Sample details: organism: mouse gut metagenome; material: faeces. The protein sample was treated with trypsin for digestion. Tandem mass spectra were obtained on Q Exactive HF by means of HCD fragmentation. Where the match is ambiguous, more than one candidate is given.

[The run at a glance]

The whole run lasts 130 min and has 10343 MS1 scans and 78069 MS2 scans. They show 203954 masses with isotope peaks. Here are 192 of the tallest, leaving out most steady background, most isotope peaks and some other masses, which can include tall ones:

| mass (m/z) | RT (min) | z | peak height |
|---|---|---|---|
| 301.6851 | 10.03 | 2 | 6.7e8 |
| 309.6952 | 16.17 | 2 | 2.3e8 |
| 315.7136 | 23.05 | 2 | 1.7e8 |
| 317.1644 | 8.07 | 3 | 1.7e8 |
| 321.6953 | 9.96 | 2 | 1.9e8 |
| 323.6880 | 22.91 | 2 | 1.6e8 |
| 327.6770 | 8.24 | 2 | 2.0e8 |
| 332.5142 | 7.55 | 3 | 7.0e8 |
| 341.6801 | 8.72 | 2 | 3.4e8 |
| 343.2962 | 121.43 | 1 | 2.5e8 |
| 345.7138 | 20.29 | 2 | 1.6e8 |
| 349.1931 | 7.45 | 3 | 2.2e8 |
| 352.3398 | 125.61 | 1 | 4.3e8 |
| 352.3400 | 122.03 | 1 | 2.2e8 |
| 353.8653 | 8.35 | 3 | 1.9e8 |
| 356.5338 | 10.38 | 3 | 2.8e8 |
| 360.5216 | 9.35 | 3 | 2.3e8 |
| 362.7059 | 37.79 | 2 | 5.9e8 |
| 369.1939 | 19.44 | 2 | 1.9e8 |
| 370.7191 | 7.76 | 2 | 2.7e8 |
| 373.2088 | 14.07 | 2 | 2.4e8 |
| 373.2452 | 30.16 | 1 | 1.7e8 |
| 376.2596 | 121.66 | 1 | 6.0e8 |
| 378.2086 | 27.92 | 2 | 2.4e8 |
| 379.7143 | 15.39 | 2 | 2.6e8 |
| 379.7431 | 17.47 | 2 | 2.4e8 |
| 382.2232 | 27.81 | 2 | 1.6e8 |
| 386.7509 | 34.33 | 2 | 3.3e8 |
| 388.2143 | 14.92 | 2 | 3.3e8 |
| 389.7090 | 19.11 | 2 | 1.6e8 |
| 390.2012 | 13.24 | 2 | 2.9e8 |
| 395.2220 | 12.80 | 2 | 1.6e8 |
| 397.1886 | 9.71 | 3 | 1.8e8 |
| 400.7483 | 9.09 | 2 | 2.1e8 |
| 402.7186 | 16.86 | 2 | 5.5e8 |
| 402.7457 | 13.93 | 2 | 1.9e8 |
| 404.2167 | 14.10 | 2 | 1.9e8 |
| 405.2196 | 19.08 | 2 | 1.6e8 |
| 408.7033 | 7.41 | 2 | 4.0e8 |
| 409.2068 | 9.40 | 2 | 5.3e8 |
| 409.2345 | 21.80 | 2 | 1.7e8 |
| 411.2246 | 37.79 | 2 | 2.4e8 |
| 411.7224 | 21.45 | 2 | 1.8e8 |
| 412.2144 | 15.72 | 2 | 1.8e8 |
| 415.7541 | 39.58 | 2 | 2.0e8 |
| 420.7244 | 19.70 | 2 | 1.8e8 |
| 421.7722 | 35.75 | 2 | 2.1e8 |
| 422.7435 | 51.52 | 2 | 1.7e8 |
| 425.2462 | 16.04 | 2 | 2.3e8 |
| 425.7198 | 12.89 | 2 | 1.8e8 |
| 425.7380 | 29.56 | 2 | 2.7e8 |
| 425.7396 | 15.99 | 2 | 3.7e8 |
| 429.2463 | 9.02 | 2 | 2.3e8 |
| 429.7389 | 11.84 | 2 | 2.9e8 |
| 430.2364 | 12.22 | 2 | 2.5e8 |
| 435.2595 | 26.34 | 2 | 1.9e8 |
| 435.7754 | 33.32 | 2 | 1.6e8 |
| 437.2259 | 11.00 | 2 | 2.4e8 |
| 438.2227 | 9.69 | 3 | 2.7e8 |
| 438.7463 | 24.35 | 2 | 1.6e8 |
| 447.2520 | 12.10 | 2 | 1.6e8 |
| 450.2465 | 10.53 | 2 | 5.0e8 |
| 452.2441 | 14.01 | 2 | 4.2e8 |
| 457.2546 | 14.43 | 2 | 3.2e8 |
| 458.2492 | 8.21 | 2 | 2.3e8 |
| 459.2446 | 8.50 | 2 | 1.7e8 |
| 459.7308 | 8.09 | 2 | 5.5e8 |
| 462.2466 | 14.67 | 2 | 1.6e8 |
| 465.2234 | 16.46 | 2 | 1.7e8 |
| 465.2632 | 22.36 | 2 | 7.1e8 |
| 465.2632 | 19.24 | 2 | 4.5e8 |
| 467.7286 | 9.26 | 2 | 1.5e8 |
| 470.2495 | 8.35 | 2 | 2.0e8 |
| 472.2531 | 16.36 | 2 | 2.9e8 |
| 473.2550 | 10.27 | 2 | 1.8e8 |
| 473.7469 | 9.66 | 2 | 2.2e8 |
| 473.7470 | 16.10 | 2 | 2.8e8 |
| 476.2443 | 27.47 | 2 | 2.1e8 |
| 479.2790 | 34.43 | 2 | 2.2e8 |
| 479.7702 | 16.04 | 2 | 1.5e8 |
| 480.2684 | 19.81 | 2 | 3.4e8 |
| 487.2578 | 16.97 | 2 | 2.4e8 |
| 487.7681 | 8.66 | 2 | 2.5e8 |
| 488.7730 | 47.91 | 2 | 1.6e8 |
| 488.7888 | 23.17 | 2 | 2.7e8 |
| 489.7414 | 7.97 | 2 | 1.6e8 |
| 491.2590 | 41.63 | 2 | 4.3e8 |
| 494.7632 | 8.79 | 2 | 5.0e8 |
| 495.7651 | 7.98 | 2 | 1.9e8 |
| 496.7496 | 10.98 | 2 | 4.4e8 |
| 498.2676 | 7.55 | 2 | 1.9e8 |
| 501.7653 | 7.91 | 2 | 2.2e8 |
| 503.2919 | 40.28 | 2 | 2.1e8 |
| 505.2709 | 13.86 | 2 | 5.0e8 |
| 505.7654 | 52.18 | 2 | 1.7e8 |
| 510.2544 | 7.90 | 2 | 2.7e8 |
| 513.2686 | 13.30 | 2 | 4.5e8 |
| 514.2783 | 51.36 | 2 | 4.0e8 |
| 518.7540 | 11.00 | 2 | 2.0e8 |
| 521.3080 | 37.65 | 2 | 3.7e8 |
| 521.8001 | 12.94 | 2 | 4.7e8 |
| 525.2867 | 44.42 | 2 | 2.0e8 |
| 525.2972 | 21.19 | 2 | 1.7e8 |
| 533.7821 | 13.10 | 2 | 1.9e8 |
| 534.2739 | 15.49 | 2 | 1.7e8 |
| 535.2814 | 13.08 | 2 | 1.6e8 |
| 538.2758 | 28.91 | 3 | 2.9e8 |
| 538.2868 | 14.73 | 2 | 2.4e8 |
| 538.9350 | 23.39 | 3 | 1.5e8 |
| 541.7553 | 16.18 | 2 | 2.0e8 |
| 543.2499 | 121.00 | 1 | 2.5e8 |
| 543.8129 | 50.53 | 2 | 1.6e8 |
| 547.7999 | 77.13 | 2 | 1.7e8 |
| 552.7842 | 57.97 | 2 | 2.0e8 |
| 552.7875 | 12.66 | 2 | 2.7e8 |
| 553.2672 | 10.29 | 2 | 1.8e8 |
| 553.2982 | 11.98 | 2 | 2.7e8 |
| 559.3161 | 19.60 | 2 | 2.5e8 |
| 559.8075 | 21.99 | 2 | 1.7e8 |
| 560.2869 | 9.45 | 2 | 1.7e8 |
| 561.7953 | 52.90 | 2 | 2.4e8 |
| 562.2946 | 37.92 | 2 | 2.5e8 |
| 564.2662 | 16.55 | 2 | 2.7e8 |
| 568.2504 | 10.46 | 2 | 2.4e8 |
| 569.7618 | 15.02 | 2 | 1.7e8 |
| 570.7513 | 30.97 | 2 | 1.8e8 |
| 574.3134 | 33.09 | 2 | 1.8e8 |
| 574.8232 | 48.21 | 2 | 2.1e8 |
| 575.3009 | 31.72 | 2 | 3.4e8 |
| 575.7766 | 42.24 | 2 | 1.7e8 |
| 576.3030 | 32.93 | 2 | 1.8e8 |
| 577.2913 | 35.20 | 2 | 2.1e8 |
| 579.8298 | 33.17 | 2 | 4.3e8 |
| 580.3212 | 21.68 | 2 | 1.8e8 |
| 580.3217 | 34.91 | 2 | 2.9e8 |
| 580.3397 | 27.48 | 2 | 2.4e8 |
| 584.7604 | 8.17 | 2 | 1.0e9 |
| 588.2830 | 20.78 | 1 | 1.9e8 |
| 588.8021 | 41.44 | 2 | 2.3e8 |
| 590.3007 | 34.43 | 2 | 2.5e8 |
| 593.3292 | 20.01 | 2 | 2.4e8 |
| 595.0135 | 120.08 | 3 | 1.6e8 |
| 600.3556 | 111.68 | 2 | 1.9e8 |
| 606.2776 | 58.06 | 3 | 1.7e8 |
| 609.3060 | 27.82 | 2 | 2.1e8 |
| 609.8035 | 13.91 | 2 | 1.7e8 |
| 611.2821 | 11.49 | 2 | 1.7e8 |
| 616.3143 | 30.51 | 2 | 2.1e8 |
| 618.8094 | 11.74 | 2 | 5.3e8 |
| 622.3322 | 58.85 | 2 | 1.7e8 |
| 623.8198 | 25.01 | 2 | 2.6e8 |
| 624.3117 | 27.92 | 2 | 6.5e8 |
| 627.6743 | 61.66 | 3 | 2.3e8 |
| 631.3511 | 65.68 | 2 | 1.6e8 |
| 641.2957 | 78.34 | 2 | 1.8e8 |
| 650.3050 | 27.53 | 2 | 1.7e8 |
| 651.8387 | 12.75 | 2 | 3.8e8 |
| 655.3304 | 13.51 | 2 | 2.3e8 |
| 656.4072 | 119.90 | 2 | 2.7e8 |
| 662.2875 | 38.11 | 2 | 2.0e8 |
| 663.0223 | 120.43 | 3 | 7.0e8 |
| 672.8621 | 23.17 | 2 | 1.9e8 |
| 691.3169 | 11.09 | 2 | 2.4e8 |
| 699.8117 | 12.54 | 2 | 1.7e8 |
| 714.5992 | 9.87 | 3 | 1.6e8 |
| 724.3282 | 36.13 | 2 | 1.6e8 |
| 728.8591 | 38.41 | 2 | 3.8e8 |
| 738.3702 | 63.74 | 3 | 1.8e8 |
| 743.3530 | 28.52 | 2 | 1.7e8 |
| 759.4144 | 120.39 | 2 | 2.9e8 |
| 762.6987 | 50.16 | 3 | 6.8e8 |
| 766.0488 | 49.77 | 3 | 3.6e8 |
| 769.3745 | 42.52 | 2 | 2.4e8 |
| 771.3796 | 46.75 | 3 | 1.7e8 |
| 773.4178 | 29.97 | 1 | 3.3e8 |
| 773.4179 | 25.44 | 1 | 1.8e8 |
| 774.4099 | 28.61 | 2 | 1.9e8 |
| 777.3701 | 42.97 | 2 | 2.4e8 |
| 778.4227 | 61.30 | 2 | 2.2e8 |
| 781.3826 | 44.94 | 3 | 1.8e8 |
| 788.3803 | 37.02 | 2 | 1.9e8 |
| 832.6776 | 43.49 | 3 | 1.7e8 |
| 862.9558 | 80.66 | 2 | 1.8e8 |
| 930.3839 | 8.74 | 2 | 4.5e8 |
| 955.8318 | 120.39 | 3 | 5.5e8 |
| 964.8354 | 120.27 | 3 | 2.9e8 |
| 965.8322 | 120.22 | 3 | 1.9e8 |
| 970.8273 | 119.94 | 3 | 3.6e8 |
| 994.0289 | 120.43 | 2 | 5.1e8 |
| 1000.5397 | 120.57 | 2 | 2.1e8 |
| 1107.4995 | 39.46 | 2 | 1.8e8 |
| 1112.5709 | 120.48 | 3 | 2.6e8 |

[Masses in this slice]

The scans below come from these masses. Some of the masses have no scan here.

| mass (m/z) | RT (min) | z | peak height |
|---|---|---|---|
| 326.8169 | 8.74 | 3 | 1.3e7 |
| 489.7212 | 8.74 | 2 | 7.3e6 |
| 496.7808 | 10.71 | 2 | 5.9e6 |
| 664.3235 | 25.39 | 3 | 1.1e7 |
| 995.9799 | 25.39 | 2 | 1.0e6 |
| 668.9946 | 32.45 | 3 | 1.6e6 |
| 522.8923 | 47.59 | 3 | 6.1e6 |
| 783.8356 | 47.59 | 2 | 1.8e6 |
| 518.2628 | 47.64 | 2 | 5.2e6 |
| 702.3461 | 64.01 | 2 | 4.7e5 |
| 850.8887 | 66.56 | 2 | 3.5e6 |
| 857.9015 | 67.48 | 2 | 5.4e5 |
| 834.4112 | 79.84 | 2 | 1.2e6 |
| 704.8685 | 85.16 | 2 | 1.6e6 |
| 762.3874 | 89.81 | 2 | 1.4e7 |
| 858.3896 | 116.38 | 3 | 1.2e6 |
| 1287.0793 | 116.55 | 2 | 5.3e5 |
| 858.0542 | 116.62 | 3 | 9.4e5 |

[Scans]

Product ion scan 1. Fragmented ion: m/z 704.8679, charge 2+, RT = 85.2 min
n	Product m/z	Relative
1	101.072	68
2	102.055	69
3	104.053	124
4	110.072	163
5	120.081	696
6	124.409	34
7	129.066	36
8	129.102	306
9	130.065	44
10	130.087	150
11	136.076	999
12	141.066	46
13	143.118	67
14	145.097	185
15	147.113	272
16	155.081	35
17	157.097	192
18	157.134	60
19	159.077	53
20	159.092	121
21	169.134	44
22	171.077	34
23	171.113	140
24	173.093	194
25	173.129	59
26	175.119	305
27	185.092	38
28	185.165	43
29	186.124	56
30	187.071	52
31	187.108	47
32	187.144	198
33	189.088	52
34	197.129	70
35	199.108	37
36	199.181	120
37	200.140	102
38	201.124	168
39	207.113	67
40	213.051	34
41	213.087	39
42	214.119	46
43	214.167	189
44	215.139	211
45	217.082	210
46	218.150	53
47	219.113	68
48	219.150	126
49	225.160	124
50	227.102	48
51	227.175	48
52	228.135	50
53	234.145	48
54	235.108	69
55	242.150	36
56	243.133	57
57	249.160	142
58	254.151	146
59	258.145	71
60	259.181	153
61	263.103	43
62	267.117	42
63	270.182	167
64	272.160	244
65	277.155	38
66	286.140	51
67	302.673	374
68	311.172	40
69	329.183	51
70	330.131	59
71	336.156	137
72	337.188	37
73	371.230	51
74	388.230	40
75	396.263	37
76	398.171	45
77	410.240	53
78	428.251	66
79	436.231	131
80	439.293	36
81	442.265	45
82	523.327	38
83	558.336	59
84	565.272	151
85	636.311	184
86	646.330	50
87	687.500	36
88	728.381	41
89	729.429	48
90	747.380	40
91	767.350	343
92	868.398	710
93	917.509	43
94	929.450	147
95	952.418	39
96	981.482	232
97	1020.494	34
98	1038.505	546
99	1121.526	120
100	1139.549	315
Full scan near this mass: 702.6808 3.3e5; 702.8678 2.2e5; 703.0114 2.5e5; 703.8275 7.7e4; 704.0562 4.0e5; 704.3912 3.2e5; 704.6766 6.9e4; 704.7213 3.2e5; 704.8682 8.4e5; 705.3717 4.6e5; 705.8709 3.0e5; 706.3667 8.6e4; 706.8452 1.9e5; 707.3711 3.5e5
Labelled peaks: 175.119 is y1 +R; 436.231 is y3 +NF; 565.272 is y4 +E; 636.311 is y5 +A; 767.350 is y6 +M; 868.398 is y7 +T; 981.482 is y8 +L; 1038.505 is y9 +G; 1139.549 is y10 +T; 157.097 is b2 +VG; 270.182 is b3 +L; 371.230 is b4 +T; 428.251 is b5 +G; 1020.494 is y9-H2O; 646.330 is y12-H2O^2+; 410.240 is b5-H2O; 523.327 is b6-H2O; 129.102 is a2; 254.151 is internal-GLT-H2O; 272.160 is internal-GLT; 329.183 is internal-GLTG; 102.055 is immonium E; 104.053 is immonium M; 120.081 is immonium F
Likeliest peptide: VGLTGLTMAENFR, 0.75

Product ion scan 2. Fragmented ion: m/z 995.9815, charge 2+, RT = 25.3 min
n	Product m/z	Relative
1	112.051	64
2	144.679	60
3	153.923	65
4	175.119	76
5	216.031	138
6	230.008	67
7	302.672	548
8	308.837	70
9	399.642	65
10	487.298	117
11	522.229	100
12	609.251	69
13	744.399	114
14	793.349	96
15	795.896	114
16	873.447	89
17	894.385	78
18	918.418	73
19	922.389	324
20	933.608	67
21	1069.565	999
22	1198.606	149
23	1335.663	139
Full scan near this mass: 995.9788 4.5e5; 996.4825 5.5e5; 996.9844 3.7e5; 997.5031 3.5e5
Labelled peaks: 175.119 is y1 +R; 487.298 is y4 +AQL; 744.399 is y6 +QE; 873.447 is y7 +E; 1069.565 is y9 +PV; 1198.606 is y10 +E; 1335.663 is y11 +H; 795.896 is y14^2+ +GPT; 793.349 is b8; 922.389 is b9 +E
Likeliest peptide: VGEDGPTHEPVEQEAQLR, 0.60; or VGEDGPTHEPVEQEAQIR, 0.30

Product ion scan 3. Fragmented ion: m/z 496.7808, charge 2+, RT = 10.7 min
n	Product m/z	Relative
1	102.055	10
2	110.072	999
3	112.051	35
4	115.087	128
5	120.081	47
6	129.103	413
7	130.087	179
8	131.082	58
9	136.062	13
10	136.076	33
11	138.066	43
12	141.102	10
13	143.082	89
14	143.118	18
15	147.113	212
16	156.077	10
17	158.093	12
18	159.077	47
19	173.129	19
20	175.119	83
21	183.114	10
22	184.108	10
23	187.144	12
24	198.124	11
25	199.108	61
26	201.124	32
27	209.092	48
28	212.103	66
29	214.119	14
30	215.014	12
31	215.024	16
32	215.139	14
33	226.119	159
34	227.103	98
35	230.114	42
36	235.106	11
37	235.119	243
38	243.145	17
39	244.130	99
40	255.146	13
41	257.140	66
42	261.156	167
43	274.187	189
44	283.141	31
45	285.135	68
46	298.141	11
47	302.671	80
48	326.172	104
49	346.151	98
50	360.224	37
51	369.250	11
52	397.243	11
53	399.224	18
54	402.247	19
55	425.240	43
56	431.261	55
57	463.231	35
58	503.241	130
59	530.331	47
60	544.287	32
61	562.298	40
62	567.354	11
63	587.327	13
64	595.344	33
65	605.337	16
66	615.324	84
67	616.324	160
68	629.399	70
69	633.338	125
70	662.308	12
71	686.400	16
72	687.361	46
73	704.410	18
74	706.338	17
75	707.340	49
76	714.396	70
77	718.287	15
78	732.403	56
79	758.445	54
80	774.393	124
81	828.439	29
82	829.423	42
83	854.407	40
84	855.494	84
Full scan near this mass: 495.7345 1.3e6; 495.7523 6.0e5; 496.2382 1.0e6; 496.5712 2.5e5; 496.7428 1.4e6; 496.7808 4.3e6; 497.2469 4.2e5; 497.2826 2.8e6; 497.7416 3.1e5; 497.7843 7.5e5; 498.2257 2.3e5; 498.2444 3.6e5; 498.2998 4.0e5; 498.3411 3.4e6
Labelled peaks: 147.113 is y1 +K; 261.156 is y2 +N; 360.224 is y3 +V; 431.261 is y4 +A; 530.331 is y5 +V; 629.399 is y6 +V; 758.445 is y7 +E; 855.494 is y8 +P; 235.119 is b2 +HP; 463.231 is b4 +EV; 562.298 is b5 +V; 633.338 is b6 +A; 732.403 is b7 +V; 129.103 is y1-H2O; 130.087 is y1-NH3; 243.145 is y2-H2O; 244.130 is y2-NH3; 346.151 is b3-H2O; 544.287 is b5-H2O; 615.324 is b6-H2O; 714.396 is b7-H2O; 828.439 is b8-H2O; 829.423 is b8-NH3; 605.337 is a6; 704.410 is a7; 199.108 is internal-PE-CO; 209.092 is internal-PE-H2O; 214.119 is internal-VN; 227.103 is internal-PE; 326.172 is internal-PEV; 369.250 is internal-VVAV; 399.224 is internal-EVVA; 425.240 is internal-PEVV; 595.344 is internal-PEVVAV; 102.055 is immonium E; 110.072 is immonium H
Likeliest peptide: HPEVVAVNK, 0.99

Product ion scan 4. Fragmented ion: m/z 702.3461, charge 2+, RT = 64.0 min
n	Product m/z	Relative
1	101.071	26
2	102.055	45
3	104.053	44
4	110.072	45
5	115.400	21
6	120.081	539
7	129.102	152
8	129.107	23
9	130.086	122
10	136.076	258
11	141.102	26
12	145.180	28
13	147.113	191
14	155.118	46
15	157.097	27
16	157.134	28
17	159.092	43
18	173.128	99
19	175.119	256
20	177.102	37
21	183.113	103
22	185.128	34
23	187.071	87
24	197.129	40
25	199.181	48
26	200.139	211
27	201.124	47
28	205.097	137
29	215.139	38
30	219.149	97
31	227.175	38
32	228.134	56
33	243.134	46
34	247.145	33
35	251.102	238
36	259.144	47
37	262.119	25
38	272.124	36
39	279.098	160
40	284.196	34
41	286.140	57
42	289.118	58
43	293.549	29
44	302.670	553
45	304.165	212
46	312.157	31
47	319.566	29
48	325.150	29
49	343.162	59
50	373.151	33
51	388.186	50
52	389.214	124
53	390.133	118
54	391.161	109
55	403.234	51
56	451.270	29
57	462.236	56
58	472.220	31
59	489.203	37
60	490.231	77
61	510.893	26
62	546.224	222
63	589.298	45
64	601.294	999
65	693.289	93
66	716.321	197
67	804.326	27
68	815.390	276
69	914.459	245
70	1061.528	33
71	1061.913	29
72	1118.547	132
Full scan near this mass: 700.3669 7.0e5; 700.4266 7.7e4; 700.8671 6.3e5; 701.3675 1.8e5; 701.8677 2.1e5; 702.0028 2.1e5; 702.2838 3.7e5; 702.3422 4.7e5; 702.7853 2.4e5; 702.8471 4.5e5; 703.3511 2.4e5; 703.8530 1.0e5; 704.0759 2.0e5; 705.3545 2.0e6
Labelled peaks: 175.119 is y1 +R; 389.214 is y3 +VD; 601.294 is y5 +PD; 716.321 is y6 +D; 815.390 is y7 +V; 914.459 is y8 +V; 1061.528 is y9 +F; 1118.547 is y10 +G; 187.071 is b2 +AD; 286.140 is b3 +V; 343.162 is b4 +G; 490.231 is b5 +F; 589.298 is b6 +V; 325.150 is b4-H2O; 472.220 is b5-H2O; 462.236 is a5; 129.102 is internal-VG-CO; 157.097 is internal-VG; 177.102 is internal-GF-CO; 205.097 is internal-GF; 219.149 is internal-FV-CO; 247.145 is internal-FV; 272.124 is internal-DVG; 304.165 is internal-VGF; 312.157 is internal-VDP; 403.234 is internal-VGFV; 120.081 is immonium F
Likeliest peptide: ADVGFVVDPDVDR, 0.99

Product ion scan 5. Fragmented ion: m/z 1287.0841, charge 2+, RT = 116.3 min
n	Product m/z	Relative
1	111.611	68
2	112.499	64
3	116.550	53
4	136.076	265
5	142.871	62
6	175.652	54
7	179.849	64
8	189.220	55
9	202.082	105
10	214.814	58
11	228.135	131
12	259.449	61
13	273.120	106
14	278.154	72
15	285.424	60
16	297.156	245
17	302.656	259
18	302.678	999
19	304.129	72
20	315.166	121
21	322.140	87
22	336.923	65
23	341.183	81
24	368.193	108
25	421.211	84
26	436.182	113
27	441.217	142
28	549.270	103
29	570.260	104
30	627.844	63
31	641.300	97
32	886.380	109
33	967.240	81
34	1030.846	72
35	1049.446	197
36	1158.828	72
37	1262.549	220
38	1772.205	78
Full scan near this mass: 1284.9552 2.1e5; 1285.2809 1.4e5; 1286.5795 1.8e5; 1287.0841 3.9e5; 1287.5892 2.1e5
Labelled peaks: 278.154 is y2 +MK; 441.217 is y3 +Y; 570.260 is y4 +E; 641.300 is y5 +A; 886.380 is y7 +NM; 1049.446 is y8 +Y; 1262.549 is y10 +NV; 228.135 is b2 +LN; 315.166 is b3 +S; 549.270 is b5 +AY; 297.156 is b3-H2O; 368.193 is b4-H2O; 273.120 is internal-NSA; 304.129 is internal-SAY-H2O; 322.140 is internal-SAY; 421.211 is internal-SAYV; 436.182 is internal-NSAY; 136.076 is immonium Y
Likeliest peptide: LNSAYVSSEEMVNVYNMAEYMK selected as M+1, 0.90

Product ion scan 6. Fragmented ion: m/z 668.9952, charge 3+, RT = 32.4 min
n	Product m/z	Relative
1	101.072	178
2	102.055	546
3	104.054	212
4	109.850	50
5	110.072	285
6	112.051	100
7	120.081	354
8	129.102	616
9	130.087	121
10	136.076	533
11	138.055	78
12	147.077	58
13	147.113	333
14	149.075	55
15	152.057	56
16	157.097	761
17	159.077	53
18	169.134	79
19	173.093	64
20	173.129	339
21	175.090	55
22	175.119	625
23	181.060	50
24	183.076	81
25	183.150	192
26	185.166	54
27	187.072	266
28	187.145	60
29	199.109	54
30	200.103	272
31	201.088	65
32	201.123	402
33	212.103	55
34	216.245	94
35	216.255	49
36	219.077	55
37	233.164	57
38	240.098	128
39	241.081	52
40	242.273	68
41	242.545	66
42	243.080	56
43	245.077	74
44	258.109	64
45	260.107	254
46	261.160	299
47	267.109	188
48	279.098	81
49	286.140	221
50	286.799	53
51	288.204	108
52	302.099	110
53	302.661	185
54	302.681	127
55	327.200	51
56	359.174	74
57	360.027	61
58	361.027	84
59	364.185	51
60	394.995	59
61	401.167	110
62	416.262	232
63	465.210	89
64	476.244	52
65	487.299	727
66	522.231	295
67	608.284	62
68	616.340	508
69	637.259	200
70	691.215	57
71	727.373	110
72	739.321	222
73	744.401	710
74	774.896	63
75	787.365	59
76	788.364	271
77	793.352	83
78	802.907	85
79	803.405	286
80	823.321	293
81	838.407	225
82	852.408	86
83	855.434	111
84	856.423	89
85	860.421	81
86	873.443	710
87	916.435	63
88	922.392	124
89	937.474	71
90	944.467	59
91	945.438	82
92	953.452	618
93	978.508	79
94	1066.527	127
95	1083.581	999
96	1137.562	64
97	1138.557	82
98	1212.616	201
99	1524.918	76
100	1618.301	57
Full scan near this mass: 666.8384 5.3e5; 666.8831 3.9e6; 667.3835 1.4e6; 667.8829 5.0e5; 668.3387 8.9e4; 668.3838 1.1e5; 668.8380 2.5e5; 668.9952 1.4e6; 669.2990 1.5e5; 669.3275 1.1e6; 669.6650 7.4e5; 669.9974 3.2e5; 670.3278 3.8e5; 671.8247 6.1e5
Labelled peaks: none made
Likeliest peptide: no peptide assigned

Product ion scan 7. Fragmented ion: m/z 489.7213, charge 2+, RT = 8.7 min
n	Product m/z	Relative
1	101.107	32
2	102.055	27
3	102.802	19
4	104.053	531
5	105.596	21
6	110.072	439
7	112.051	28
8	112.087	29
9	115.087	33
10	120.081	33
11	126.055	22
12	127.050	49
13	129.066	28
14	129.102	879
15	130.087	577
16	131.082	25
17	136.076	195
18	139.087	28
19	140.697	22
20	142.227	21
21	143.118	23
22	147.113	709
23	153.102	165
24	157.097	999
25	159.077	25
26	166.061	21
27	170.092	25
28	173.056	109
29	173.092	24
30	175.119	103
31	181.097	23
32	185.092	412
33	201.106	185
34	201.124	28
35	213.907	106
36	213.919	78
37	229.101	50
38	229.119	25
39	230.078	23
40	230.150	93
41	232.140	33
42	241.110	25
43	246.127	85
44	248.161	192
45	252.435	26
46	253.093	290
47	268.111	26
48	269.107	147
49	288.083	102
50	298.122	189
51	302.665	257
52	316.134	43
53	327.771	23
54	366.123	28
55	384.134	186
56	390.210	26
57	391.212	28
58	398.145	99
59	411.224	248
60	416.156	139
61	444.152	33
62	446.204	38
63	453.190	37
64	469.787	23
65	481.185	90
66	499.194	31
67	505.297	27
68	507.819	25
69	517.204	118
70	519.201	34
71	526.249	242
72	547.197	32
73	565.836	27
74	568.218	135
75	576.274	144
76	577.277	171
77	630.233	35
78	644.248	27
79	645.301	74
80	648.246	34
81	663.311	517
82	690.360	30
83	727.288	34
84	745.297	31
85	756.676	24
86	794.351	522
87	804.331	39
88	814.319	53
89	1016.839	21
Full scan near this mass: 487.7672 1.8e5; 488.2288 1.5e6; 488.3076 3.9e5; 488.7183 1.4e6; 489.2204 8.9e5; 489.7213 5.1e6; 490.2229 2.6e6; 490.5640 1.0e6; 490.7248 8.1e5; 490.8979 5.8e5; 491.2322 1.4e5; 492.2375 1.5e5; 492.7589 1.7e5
Labelled peaks: 147.113 is y1 +K; 248.161 is y2 +T; 411.224 is y3 +Y; 526.249 is y4 +D; 663.311 is y5 +H; 794.351 is y6 +M; 446.204 is y7^2+ +P; 185.092 is b2 +SP; 316.134 is b3 +M; 453.190 is b4 +H; 568.218 is b5 +D; 129.102 is y1-H2O; 130.087 is y1-NH3; 230.150 is y2-H2O; 645.301 is y5-H2O; 298.122 is b3-H2O; 814.319 is b7-H2O; 157.097 is a2; 201.106 is internal-PM-CO; 229.101 is internal-PM; 241.110 is internal-MH-CO; 253.093 is internal-HD; 269.107 is internal-MH; 384.134 is internal-MHD; 416.156 is internal-HDY; 481.185 is internal-PMHD; 517.204 is internal-HDYT; 547.197 is internal-MHDY; 644.248 is internal-PMHDY; 745.297 is internal-PMHDYT; 101.107 is immonium K; 104.053 is immonium M; 110.072 is immonium H; 136.076 is immonium Y
Likeliest peptide: SPMHDYTK, 0.99

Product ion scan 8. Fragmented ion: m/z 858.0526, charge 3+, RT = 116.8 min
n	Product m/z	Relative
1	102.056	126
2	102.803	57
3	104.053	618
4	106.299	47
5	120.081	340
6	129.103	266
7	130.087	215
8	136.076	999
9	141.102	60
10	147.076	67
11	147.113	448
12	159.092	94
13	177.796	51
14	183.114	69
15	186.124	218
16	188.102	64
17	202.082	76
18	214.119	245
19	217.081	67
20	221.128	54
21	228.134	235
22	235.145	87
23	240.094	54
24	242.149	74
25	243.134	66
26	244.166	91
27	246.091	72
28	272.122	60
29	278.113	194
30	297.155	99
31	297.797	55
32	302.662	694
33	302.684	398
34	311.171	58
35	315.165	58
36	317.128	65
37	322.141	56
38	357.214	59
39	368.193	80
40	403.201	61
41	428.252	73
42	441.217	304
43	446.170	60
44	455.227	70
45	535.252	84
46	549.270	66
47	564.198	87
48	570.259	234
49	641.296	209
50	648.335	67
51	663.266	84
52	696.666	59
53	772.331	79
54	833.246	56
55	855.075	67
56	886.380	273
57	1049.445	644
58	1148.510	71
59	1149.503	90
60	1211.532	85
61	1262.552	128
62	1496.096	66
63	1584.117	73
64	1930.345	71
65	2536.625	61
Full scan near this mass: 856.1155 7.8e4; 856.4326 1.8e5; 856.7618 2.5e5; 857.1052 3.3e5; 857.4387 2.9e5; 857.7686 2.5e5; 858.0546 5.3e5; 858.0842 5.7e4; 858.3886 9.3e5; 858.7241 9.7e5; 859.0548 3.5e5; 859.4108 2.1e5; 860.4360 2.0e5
Labelled peaks: 147.113 is y1 +K; 441.217 is y3 +YM; 570.259 is y4 +E; 641.296 is y5 +A; 772.331 is y6 +M; 886.380 is y7 +N; 1049.445 is y8 +Y; 1148.510 is y9 +V; 1262.552 is y10 +N; 228.134 is b2 +LN; 315.165 is b3 +S; 549.270 is b5 +AY; 648.335 is b6 +V; 1211.532 is b11; 129.103 is y1-H2O; 130.087 is y1-NH3; 297.155 is b3-H2O; 368.193 is b4-H2O; 186.124 is internal-VN-CO; 202.082 is internal-NS; 214.119 is internal-VN; 217.081 is internal-SE; 246.091 is internal-NM; 278.113 is internal-YN; 317.128 is internal-NMA; 322.141 is internal-SAY; 446.170 is internal-NMAE; 102.056 is immonium E; 104.053 is immonium M; 136.076 is immonium Y; 1149.503 is y9 13C
Likeliest peptide: LNSAYVSSEEMVNVYNMAEYMK, 0.99

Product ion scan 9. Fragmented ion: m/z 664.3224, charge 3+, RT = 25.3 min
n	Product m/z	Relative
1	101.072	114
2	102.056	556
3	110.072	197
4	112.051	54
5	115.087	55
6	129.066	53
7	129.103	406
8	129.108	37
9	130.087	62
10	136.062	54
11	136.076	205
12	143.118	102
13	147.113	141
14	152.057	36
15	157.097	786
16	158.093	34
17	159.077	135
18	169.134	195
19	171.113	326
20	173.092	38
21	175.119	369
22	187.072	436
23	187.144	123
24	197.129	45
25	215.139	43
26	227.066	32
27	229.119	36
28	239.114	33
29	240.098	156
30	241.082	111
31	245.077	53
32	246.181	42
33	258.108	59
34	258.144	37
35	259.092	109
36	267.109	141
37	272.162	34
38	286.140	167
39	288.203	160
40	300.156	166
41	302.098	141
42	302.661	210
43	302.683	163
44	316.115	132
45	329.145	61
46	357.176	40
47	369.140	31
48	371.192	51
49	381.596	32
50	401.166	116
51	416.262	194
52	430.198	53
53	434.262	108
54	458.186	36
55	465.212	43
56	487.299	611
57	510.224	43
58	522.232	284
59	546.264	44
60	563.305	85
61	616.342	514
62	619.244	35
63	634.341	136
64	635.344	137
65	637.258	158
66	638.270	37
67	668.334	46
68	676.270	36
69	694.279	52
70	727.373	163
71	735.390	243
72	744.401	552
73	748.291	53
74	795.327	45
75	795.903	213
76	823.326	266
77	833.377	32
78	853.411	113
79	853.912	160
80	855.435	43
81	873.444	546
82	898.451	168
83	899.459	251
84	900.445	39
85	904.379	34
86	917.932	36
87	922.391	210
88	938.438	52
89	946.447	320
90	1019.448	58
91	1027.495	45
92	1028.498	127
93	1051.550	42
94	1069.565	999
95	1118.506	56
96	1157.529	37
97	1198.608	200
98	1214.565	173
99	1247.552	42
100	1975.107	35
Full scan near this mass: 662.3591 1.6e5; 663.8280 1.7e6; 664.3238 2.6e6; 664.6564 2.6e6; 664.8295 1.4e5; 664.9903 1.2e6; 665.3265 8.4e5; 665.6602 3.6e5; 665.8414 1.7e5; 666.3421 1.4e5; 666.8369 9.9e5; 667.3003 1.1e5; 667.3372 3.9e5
Labelled peaks: 175.119 is y1 +R; 288.203 is y2 +L; 416.262 is y3 +Q; 487.299 is y4 +A; 616.342 is y5 +E; 744.401 is y6 +Q; 873.444 is y7 +E; 1069.565 is y9 +PV; 1198.608 is y10 +E; 668.334 is y11^2+ +H; 795.903 is y14^2+ +GPT; 853.411 is y15^2+ +D; 917.932 is y16^2+ +E; 946.447 is y17^2+ +G; 157.097 is b2 +VG; 286.140 is b3 +E; 401.166 is b4 +D; 458.186 is b5 +G; 922.391 is b9; 1019.448 is b10 +P; 510.224 is b10^2+; 1118.506 is b11 +V; 1247.552 is b12 +E; 158.093 is y1-NH3; 727.373 is y6-NH3; 855.435 is y7-H2O; 1051.550 is y9-H2O; 904.379 is b9-H2O; 129.103 is a2; 258.144 is a3; 159.077 is internal-GE-CO; 169.134 is internal-PV-CO; 187.072 is internal-GE; 197.129 is internal-PV; 227.066 is internal-ED-H2O; 229.119 is internal-VE; 239.114 is internal-TH; 240.098 is internal-EQ-H2O; 245.077 is internal-ED; 258.108 is internal-EQ; 267.109 is internal-HE; 302.098 is internal-GED; 329.145 is internal-QEA; 357.176 is internal-VEQ; 465.212 is internal-PTHE; 101.072 is immonium Q; 102.056 is immonium E; 110.072 is immonium H; 853.912 is y15^2+ 13C
Likeliest peptide: VGEDGPTHEPVEQEAQLR, 0.65; or VGEDGPTHEPVEQEAQIR, 0.35

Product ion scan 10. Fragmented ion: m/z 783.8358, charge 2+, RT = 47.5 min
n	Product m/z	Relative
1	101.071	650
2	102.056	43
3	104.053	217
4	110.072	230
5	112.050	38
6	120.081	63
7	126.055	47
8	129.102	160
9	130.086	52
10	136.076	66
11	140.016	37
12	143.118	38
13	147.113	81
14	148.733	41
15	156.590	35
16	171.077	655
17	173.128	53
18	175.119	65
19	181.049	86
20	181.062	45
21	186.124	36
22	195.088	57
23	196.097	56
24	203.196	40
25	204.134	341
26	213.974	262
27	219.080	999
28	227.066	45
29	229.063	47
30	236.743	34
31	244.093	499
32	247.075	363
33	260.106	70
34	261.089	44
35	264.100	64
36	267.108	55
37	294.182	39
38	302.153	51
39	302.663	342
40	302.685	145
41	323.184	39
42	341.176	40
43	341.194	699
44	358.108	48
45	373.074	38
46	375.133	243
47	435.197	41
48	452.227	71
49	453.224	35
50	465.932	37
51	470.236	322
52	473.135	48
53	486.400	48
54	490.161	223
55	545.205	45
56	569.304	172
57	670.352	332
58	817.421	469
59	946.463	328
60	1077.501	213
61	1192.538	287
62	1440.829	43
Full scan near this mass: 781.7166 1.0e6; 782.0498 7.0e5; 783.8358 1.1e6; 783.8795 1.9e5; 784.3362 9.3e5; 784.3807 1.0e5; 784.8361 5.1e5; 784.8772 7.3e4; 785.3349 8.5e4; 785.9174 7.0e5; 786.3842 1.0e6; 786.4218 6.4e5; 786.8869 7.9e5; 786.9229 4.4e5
Labelled peaks: 147.113 is y1 +K; 204.134 is y2 +G; 341.194 is y3 +H; 470.236 is y4 +E; 569.304 is y5 +V; 670.352 is y6 +T; 817.421 is y7 +F; 946.463 is y8 +E; 1077.501 is y9 +M; 1192.538 is y10 +D; 247.075 is b2 +DM; 375.133 is b3 +Q; 490.161 is b4 +D; 129.102 is y1-H2O; 130.086 is y1-NH3; 186.124 is y2-H2O; 323.184 is y3-H2O; 452.227 is y4-H2O; 229.063 is b2-H2O; 358.108 is b3-NH3; 473.135 is b4-NH3; 219.080 is a2; 195.088 is internal-HG; 244.093 is internal-QD; 260.106 is internal-MQ; 261.089 is internal-ME; 267.108 is internal-EH; 101.071 is immonium Q; 102.056 is immonium E; 104.053 is immonium M; 110.072 is immonium H; 120.081 is immonium F
Likeliest peptide: DMQDMEFTVEHGK, 0.99

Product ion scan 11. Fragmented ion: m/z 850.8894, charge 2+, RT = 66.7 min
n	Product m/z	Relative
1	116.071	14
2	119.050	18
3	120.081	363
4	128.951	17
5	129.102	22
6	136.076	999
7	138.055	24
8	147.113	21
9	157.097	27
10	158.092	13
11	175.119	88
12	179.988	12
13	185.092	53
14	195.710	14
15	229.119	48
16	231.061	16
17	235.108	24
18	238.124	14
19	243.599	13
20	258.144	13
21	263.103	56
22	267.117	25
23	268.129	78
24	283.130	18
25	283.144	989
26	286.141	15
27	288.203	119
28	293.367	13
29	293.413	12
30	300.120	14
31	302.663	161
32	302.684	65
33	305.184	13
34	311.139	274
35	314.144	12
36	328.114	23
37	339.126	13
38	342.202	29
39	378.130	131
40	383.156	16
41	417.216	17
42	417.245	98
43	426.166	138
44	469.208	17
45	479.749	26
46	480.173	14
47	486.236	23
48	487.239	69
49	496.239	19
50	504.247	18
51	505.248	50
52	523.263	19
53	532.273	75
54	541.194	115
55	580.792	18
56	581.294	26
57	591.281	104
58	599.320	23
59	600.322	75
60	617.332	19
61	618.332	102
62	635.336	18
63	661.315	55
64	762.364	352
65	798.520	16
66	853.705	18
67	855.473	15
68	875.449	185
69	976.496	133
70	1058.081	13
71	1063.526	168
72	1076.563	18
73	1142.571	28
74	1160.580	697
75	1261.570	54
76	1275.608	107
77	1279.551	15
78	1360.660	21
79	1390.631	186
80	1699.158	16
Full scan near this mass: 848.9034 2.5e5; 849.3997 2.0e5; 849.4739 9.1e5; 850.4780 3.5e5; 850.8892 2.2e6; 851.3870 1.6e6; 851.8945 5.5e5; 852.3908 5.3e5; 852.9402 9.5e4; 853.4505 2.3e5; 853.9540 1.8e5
Labelled peaks: 175.119 is y1 +R; 288.203 is y2 +I; 417.245 is y3 +E; 532.273 is y4 +D; 661.315 is y5 +E; 762.364 is y6 +T; 875.449 is y7 +I; 976.496 is y8 +T; 1063.526 is y9 +S; 1160.580 is y10 +P; 580.792 is y10^2+; 1275.608 is y11 +D; 1390.631 is y12 +D; 311.139 is b2 +YF; 426.166 is b3 +D; 541.194 is b4 +D; 158.092 is y1-NH3; 479.749 is y8-H2O^2+; 523.263 is y9-H2O^2+; 1142.571 is y10-H2O; 283.144 is a2; 157.097 is internal-PS-CO; 185.092 is internal-PS; 231.061 is internal-DD; 235.108 is internal-FD-CO; 263.103 is internal-FD; 268.129 is internal-PST-H2O; 286.141 is internal-PST; 300.120 is internal-DPS; 328.114 is internal-DDP; 378.130 is internal-FDD; 120.081 is immonium F; 136.076 is immonium Y; 581.294 is y10^2+ 13C
Likeliest peptide: YFDDPSTITEDEIR, 0.99

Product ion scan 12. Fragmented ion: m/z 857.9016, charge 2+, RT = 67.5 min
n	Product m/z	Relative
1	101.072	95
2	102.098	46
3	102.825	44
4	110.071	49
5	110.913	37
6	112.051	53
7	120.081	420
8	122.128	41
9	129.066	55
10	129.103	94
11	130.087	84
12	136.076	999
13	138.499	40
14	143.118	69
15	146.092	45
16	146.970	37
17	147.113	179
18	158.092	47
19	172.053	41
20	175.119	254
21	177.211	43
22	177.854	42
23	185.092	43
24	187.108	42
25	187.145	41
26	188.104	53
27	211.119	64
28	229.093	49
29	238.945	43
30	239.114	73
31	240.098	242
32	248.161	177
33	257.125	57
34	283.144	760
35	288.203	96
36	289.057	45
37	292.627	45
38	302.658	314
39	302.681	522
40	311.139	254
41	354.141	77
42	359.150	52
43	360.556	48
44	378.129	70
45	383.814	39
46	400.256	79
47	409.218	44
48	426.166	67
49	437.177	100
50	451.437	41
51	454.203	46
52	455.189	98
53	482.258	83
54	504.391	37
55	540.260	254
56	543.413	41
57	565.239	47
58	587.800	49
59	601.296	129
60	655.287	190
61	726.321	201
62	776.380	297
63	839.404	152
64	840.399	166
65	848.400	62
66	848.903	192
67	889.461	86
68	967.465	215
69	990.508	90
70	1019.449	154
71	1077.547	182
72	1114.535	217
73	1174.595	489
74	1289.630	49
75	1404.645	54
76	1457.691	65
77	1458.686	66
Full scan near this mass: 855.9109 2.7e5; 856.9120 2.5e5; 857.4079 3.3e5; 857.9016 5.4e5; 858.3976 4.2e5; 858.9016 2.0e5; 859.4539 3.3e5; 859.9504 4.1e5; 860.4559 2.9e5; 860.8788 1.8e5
Labelled peaks: 175.119 is y1 +R; 288.203 is y2 +I; 776.380 is y6; 889.461 is y7 +I; 990.508 is y8 +T; 1077.547 is y9 +S; 1174.595 is y10 +P; 587.800 is y10^2+; 1289.630 is y11 +D; 1404.645 is y12 +D; 311.139 is b2 +YF; 426.166 is b3 +D; 158.092 is y1-NH3; 283.144 is a2; 185.092 is internal-PS; 378.129 is internal-FDD; 120.081 is immonium F; 136.076 is immonium Y
Likeliest peptide: YFDDPSTITED[Methyl]EIR, 0.45; or YFDDPSTITE[Methyl]DEIR, 0.20; or YFDDPSTITEDE[Methyl]IR, 0.20

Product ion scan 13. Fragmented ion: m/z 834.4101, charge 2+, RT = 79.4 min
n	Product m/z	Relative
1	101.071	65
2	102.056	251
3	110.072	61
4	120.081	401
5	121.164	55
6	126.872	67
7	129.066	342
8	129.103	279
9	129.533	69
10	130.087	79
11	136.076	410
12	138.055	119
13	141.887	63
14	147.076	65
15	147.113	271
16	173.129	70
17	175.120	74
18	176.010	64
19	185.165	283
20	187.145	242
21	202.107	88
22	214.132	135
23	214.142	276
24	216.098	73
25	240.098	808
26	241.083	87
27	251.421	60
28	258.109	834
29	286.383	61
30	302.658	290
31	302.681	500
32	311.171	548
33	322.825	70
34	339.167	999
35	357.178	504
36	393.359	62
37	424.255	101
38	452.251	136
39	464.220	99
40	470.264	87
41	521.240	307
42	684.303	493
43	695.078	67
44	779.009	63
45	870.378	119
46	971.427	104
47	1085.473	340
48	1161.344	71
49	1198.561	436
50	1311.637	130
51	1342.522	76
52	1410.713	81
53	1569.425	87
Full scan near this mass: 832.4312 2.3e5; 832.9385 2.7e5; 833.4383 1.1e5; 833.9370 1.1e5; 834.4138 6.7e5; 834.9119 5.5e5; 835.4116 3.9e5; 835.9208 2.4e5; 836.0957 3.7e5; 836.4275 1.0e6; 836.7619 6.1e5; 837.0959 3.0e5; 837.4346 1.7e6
Labelled peaks: 147.113 is y1 +K; 464.220 is y4 +GEM; 521.240 is y5 +G; 684.303 is y6 +Y; 870.378 is y7 +W; 971.427 is y8 +T; 1085.473 is y9 +N; 1198.561 is y10 +L; 1311.637 is y11 +I; 1410.713 is y12 +V; 258.109 is b2 +EQ; 357.178 is b3 +V; 470.264 is b4 +I; 129.103 is y1-H2O; 130.087 is y1-NH3; 240.098 is b2-H2O; 241.083 is b2-NH3; 339.167 is b3-H2O; 452.251 is b4-H2O; 102.056 is a1; 216.098 is internal-NT; 101.071 is immonium Q; 136.076 is immonium Y
Likeliest peptide: EQVILNTWYGGEMK, 0.50; or EQVIINTWYGGEMK, 0.50

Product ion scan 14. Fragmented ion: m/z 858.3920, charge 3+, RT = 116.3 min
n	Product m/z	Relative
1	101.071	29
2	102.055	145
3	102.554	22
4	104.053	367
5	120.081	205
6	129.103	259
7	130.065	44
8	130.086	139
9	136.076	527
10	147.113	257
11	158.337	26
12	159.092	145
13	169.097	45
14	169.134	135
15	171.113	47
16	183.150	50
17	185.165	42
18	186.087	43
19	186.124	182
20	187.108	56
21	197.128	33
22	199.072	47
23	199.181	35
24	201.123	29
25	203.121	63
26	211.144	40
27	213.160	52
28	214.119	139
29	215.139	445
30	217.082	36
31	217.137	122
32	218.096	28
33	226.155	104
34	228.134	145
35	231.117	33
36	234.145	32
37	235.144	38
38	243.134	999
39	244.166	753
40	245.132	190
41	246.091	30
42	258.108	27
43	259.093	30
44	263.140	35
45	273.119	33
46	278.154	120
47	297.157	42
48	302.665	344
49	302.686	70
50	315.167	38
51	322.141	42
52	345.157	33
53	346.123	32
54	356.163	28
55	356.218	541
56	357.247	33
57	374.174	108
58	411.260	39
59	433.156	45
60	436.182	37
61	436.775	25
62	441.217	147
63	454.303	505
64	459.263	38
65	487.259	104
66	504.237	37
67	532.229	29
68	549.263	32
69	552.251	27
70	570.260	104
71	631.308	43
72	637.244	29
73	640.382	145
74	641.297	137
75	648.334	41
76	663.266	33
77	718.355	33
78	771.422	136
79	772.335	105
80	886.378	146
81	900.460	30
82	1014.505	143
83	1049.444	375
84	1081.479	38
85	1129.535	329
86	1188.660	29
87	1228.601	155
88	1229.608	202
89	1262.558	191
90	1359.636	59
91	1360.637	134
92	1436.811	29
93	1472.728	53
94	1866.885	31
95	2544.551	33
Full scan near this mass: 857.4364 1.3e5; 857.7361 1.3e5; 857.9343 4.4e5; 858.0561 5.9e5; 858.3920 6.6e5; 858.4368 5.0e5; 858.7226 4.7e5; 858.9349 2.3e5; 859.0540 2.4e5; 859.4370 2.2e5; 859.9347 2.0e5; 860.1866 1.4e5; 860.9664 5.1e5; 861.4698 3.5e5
Labelled peaks: 147.113 is y1 +K; 278.154 is y2 +M; 441.217 is y3 +Y; 570.260 is y4 +E; 641.297 is y5 +A; 772.335 is y6 +M; 886.378 is y7 +N; 1049.444 is y8 +Y; 1262.558 is y10 +NV; 228.134 is b2 +LN; 315.167 is b3 +S; 549.263 is b5 +AY; 648.334 is b6 +V; 129.103 is y1-H2O; 130.086 is y1-NH3; 552.251 is y4-H2O; 297.157 is b3-H2O; 631.308 is b6-NH3; 273.119 is internal-NSA; 322.141 is internal-SAY; 345.157 is internal-MVN; 346.123 is internal-SEE; 433.156 is internal-SSEE; 436.182 is internal-NSAY; 102.055 is immonium E; 104.053 is immonium M; 136.076 is immonium Y
Likeliest peptide: LNSAYVSSEEMVNVYNMAEYMK selected as M+1, 0.99

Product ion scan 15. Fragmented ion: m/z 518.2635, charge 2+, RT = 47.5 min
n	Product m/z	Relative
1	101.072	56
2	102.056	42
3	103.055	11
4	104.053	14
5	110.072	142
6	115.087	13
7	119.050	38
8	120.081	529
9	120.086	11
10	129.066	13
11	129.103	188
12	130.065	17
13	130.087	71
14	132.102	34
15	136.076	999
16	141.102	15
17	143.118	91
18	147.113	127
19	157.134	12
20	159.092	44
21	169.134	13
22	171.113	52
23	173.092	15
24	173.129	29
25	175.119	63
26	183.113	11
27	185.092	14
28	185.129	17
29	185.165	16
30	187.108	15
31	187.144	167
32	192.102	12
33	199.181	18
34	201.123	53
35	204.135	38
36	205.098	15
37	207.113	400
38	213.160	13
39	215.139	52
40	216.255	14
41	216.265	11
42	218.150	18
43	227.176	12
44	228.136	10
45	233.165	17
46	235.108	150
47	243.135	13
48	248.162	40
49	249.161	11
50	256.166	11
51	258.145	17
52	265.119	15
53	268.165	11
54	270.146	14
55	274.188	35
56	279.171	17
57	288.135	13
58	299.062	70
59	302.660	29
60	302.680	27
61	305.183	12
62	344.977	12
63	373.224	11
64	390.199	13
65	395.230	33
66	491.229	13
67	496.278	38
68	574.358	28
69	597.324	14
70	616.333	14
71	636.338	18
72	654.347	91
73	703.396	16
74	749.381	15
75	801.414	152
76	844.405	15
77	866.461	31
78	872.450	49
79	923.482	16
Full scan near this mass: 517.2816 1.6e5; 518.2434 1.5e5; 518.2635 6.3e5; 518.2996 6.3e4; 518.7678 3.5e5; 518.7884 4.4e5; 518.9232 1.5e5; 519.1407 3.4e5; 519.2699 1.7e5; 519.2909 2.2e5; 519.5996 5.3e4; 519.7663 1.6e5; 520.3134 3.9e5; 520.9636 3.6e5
Labelled peaks: 147.113 is y1 +K; 248.162 is y2 +T; 395.230 is y3 +F; 496.278 is y4 +T; 597.324 is y5 +T; 654.347 is y6 +G; 801.414 is y7 +F; 872.450 is y8 +A; 235.108 is b2 +YA; 129.103 is y1-H2O; 130.087 is y1-NH3; 636.338 is y6-H2O; 207.113 is a2; 205.098 is internal-FG; 120.081 is immonium F; 136.076 is immonium Y
Likeliest peptide: YAFGTTFTK, 0.99

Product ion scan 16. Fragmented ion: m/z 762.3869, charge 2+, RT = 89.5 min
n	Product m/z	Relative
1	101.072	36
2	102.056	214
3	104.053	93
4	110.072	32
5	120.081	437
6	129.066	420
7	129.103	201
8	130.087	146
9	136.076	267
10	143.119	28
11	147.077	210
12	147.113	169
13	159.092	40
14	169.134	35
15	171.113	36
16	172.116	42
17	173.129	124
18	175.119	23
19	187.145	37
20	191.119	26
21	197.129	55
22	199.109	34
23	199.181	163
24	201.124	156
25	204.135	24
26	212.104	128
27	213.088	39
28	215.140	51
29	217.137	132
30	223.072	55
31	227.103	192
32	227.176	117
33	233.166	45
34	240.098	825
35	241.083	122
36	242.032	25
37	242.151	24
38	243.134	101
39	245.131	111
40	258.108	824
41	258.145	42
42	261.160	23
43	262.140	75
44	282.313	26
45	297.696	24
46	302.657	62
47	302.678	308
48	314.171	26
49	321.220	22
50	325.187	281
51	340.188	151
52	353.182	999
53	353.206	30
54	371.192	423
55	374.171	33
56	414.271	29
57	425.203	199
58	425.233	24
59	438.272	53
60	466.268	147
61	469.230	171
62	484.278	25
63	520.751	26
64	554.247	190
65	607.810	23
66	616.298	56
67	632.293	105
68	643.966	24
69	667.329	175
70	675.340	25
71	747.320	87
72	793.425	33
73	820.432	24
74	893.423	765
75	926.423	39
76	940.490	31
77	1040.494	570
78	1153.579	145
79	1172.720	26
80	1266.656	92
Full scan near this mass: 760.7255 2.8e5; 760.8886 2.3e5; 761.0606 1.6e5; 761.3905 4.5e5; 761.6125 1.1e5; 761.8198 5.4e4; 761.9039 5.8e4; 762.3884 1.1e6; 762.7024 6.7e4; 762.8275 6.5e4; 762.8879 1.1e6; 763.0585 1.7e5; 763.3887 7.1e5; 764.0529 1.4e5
Labelled peaks: 147.113 is y1 +K; 262.140 is y2 +D; 425.203 is y3 +Y; 554.247 is y4 +E; 667.329 is y5 +I; 893.423 is y7 +PE; 1040.494 is y8 +F; 520.751 is y8^2+; 1153.579 is y9 +I; 1266.656 is y10 +L; 258.108 is b2 +EQ; 371.192 is b3 +L; 484.278 is b4 +I; 129.103 is y1-H2O; 130.087 is y1-NH3; 240.098 is b2-H2O; 241.083 is b2-NH3; 353.182 is b3-H2O; 466.268 is b4-H2O; 102.056 is a1; 199.109 is internal-PE-CO; 199.181 is internal-LI-CO; 215.140 is internal-EI-CO; 227.103 is internal-PE; 227.176 is internal-LI; 233.166 is internal-IF-CO; 242.151 is internal-QL; 243.134 is internal-EI; 261.160 is internal-IF; 340.188 is internal-PEI; 374.171 is internal-FPE; 469.230 is internal-PEIE; 632.293 is internal-PEIEY; 747.320 is internal-PEIEYD; 101.072 is immonium Q; 120.081 is immonium F; 136.076 is immonium Y
Likeliest peptide: EQLIFPEIEYDK, 0.50; or EQIIFPEIEYDK, 0.50

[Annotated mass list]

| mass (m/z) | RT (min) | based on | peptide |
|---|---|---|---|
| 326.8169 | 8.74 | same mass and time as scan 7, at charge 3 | SPMHDYTK |
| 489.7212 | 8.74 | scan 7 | SPMHDYTK |
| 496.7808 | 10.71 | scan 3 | HPEVVAVNK |
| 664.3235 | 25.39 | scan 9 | VGEDGPTHEPVEQEAQLR (I or L uncertain) |
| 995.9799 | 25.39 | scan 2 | VGEDGPTHEPVEQEAQLR (I or L uncertain) |
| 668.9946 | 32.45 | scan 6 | unknown |
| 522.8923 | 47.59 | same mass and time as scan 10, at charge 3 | DMQDMEFTVEHGK |
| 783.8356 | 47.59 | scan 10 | DMQDMEFTVEHGK |
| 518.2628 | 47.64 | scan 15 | YAFGTTFTK |
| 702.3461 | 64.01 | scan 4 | ADVGFVVDPDVDR |
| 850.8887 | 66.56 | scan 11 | YFDDPSTITEDEIR |
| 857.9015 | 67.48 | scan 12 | YFDDPSTITED[Methyl]EIR (site uncertain) |
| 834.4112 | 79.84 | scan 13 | EQVILNTWYGGEMK (I or L uncertain) |
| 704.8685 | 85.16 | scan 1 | VGLTGLTMAENFR (uncertain) |
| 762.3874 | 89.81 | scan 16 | EQLIFPEIEYDK (I or L uncertain) |
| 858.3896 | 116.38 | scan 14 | LNSAYVSSEEMVNVYNMAEYMK selected as M+1 |
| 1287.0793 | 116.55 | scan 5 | LNSAYVSSEEMVNVYNMAEYMK selected as M+1 |
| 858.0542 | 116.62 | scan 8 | LNSAYVSSEEMVNVYNMAEYMK |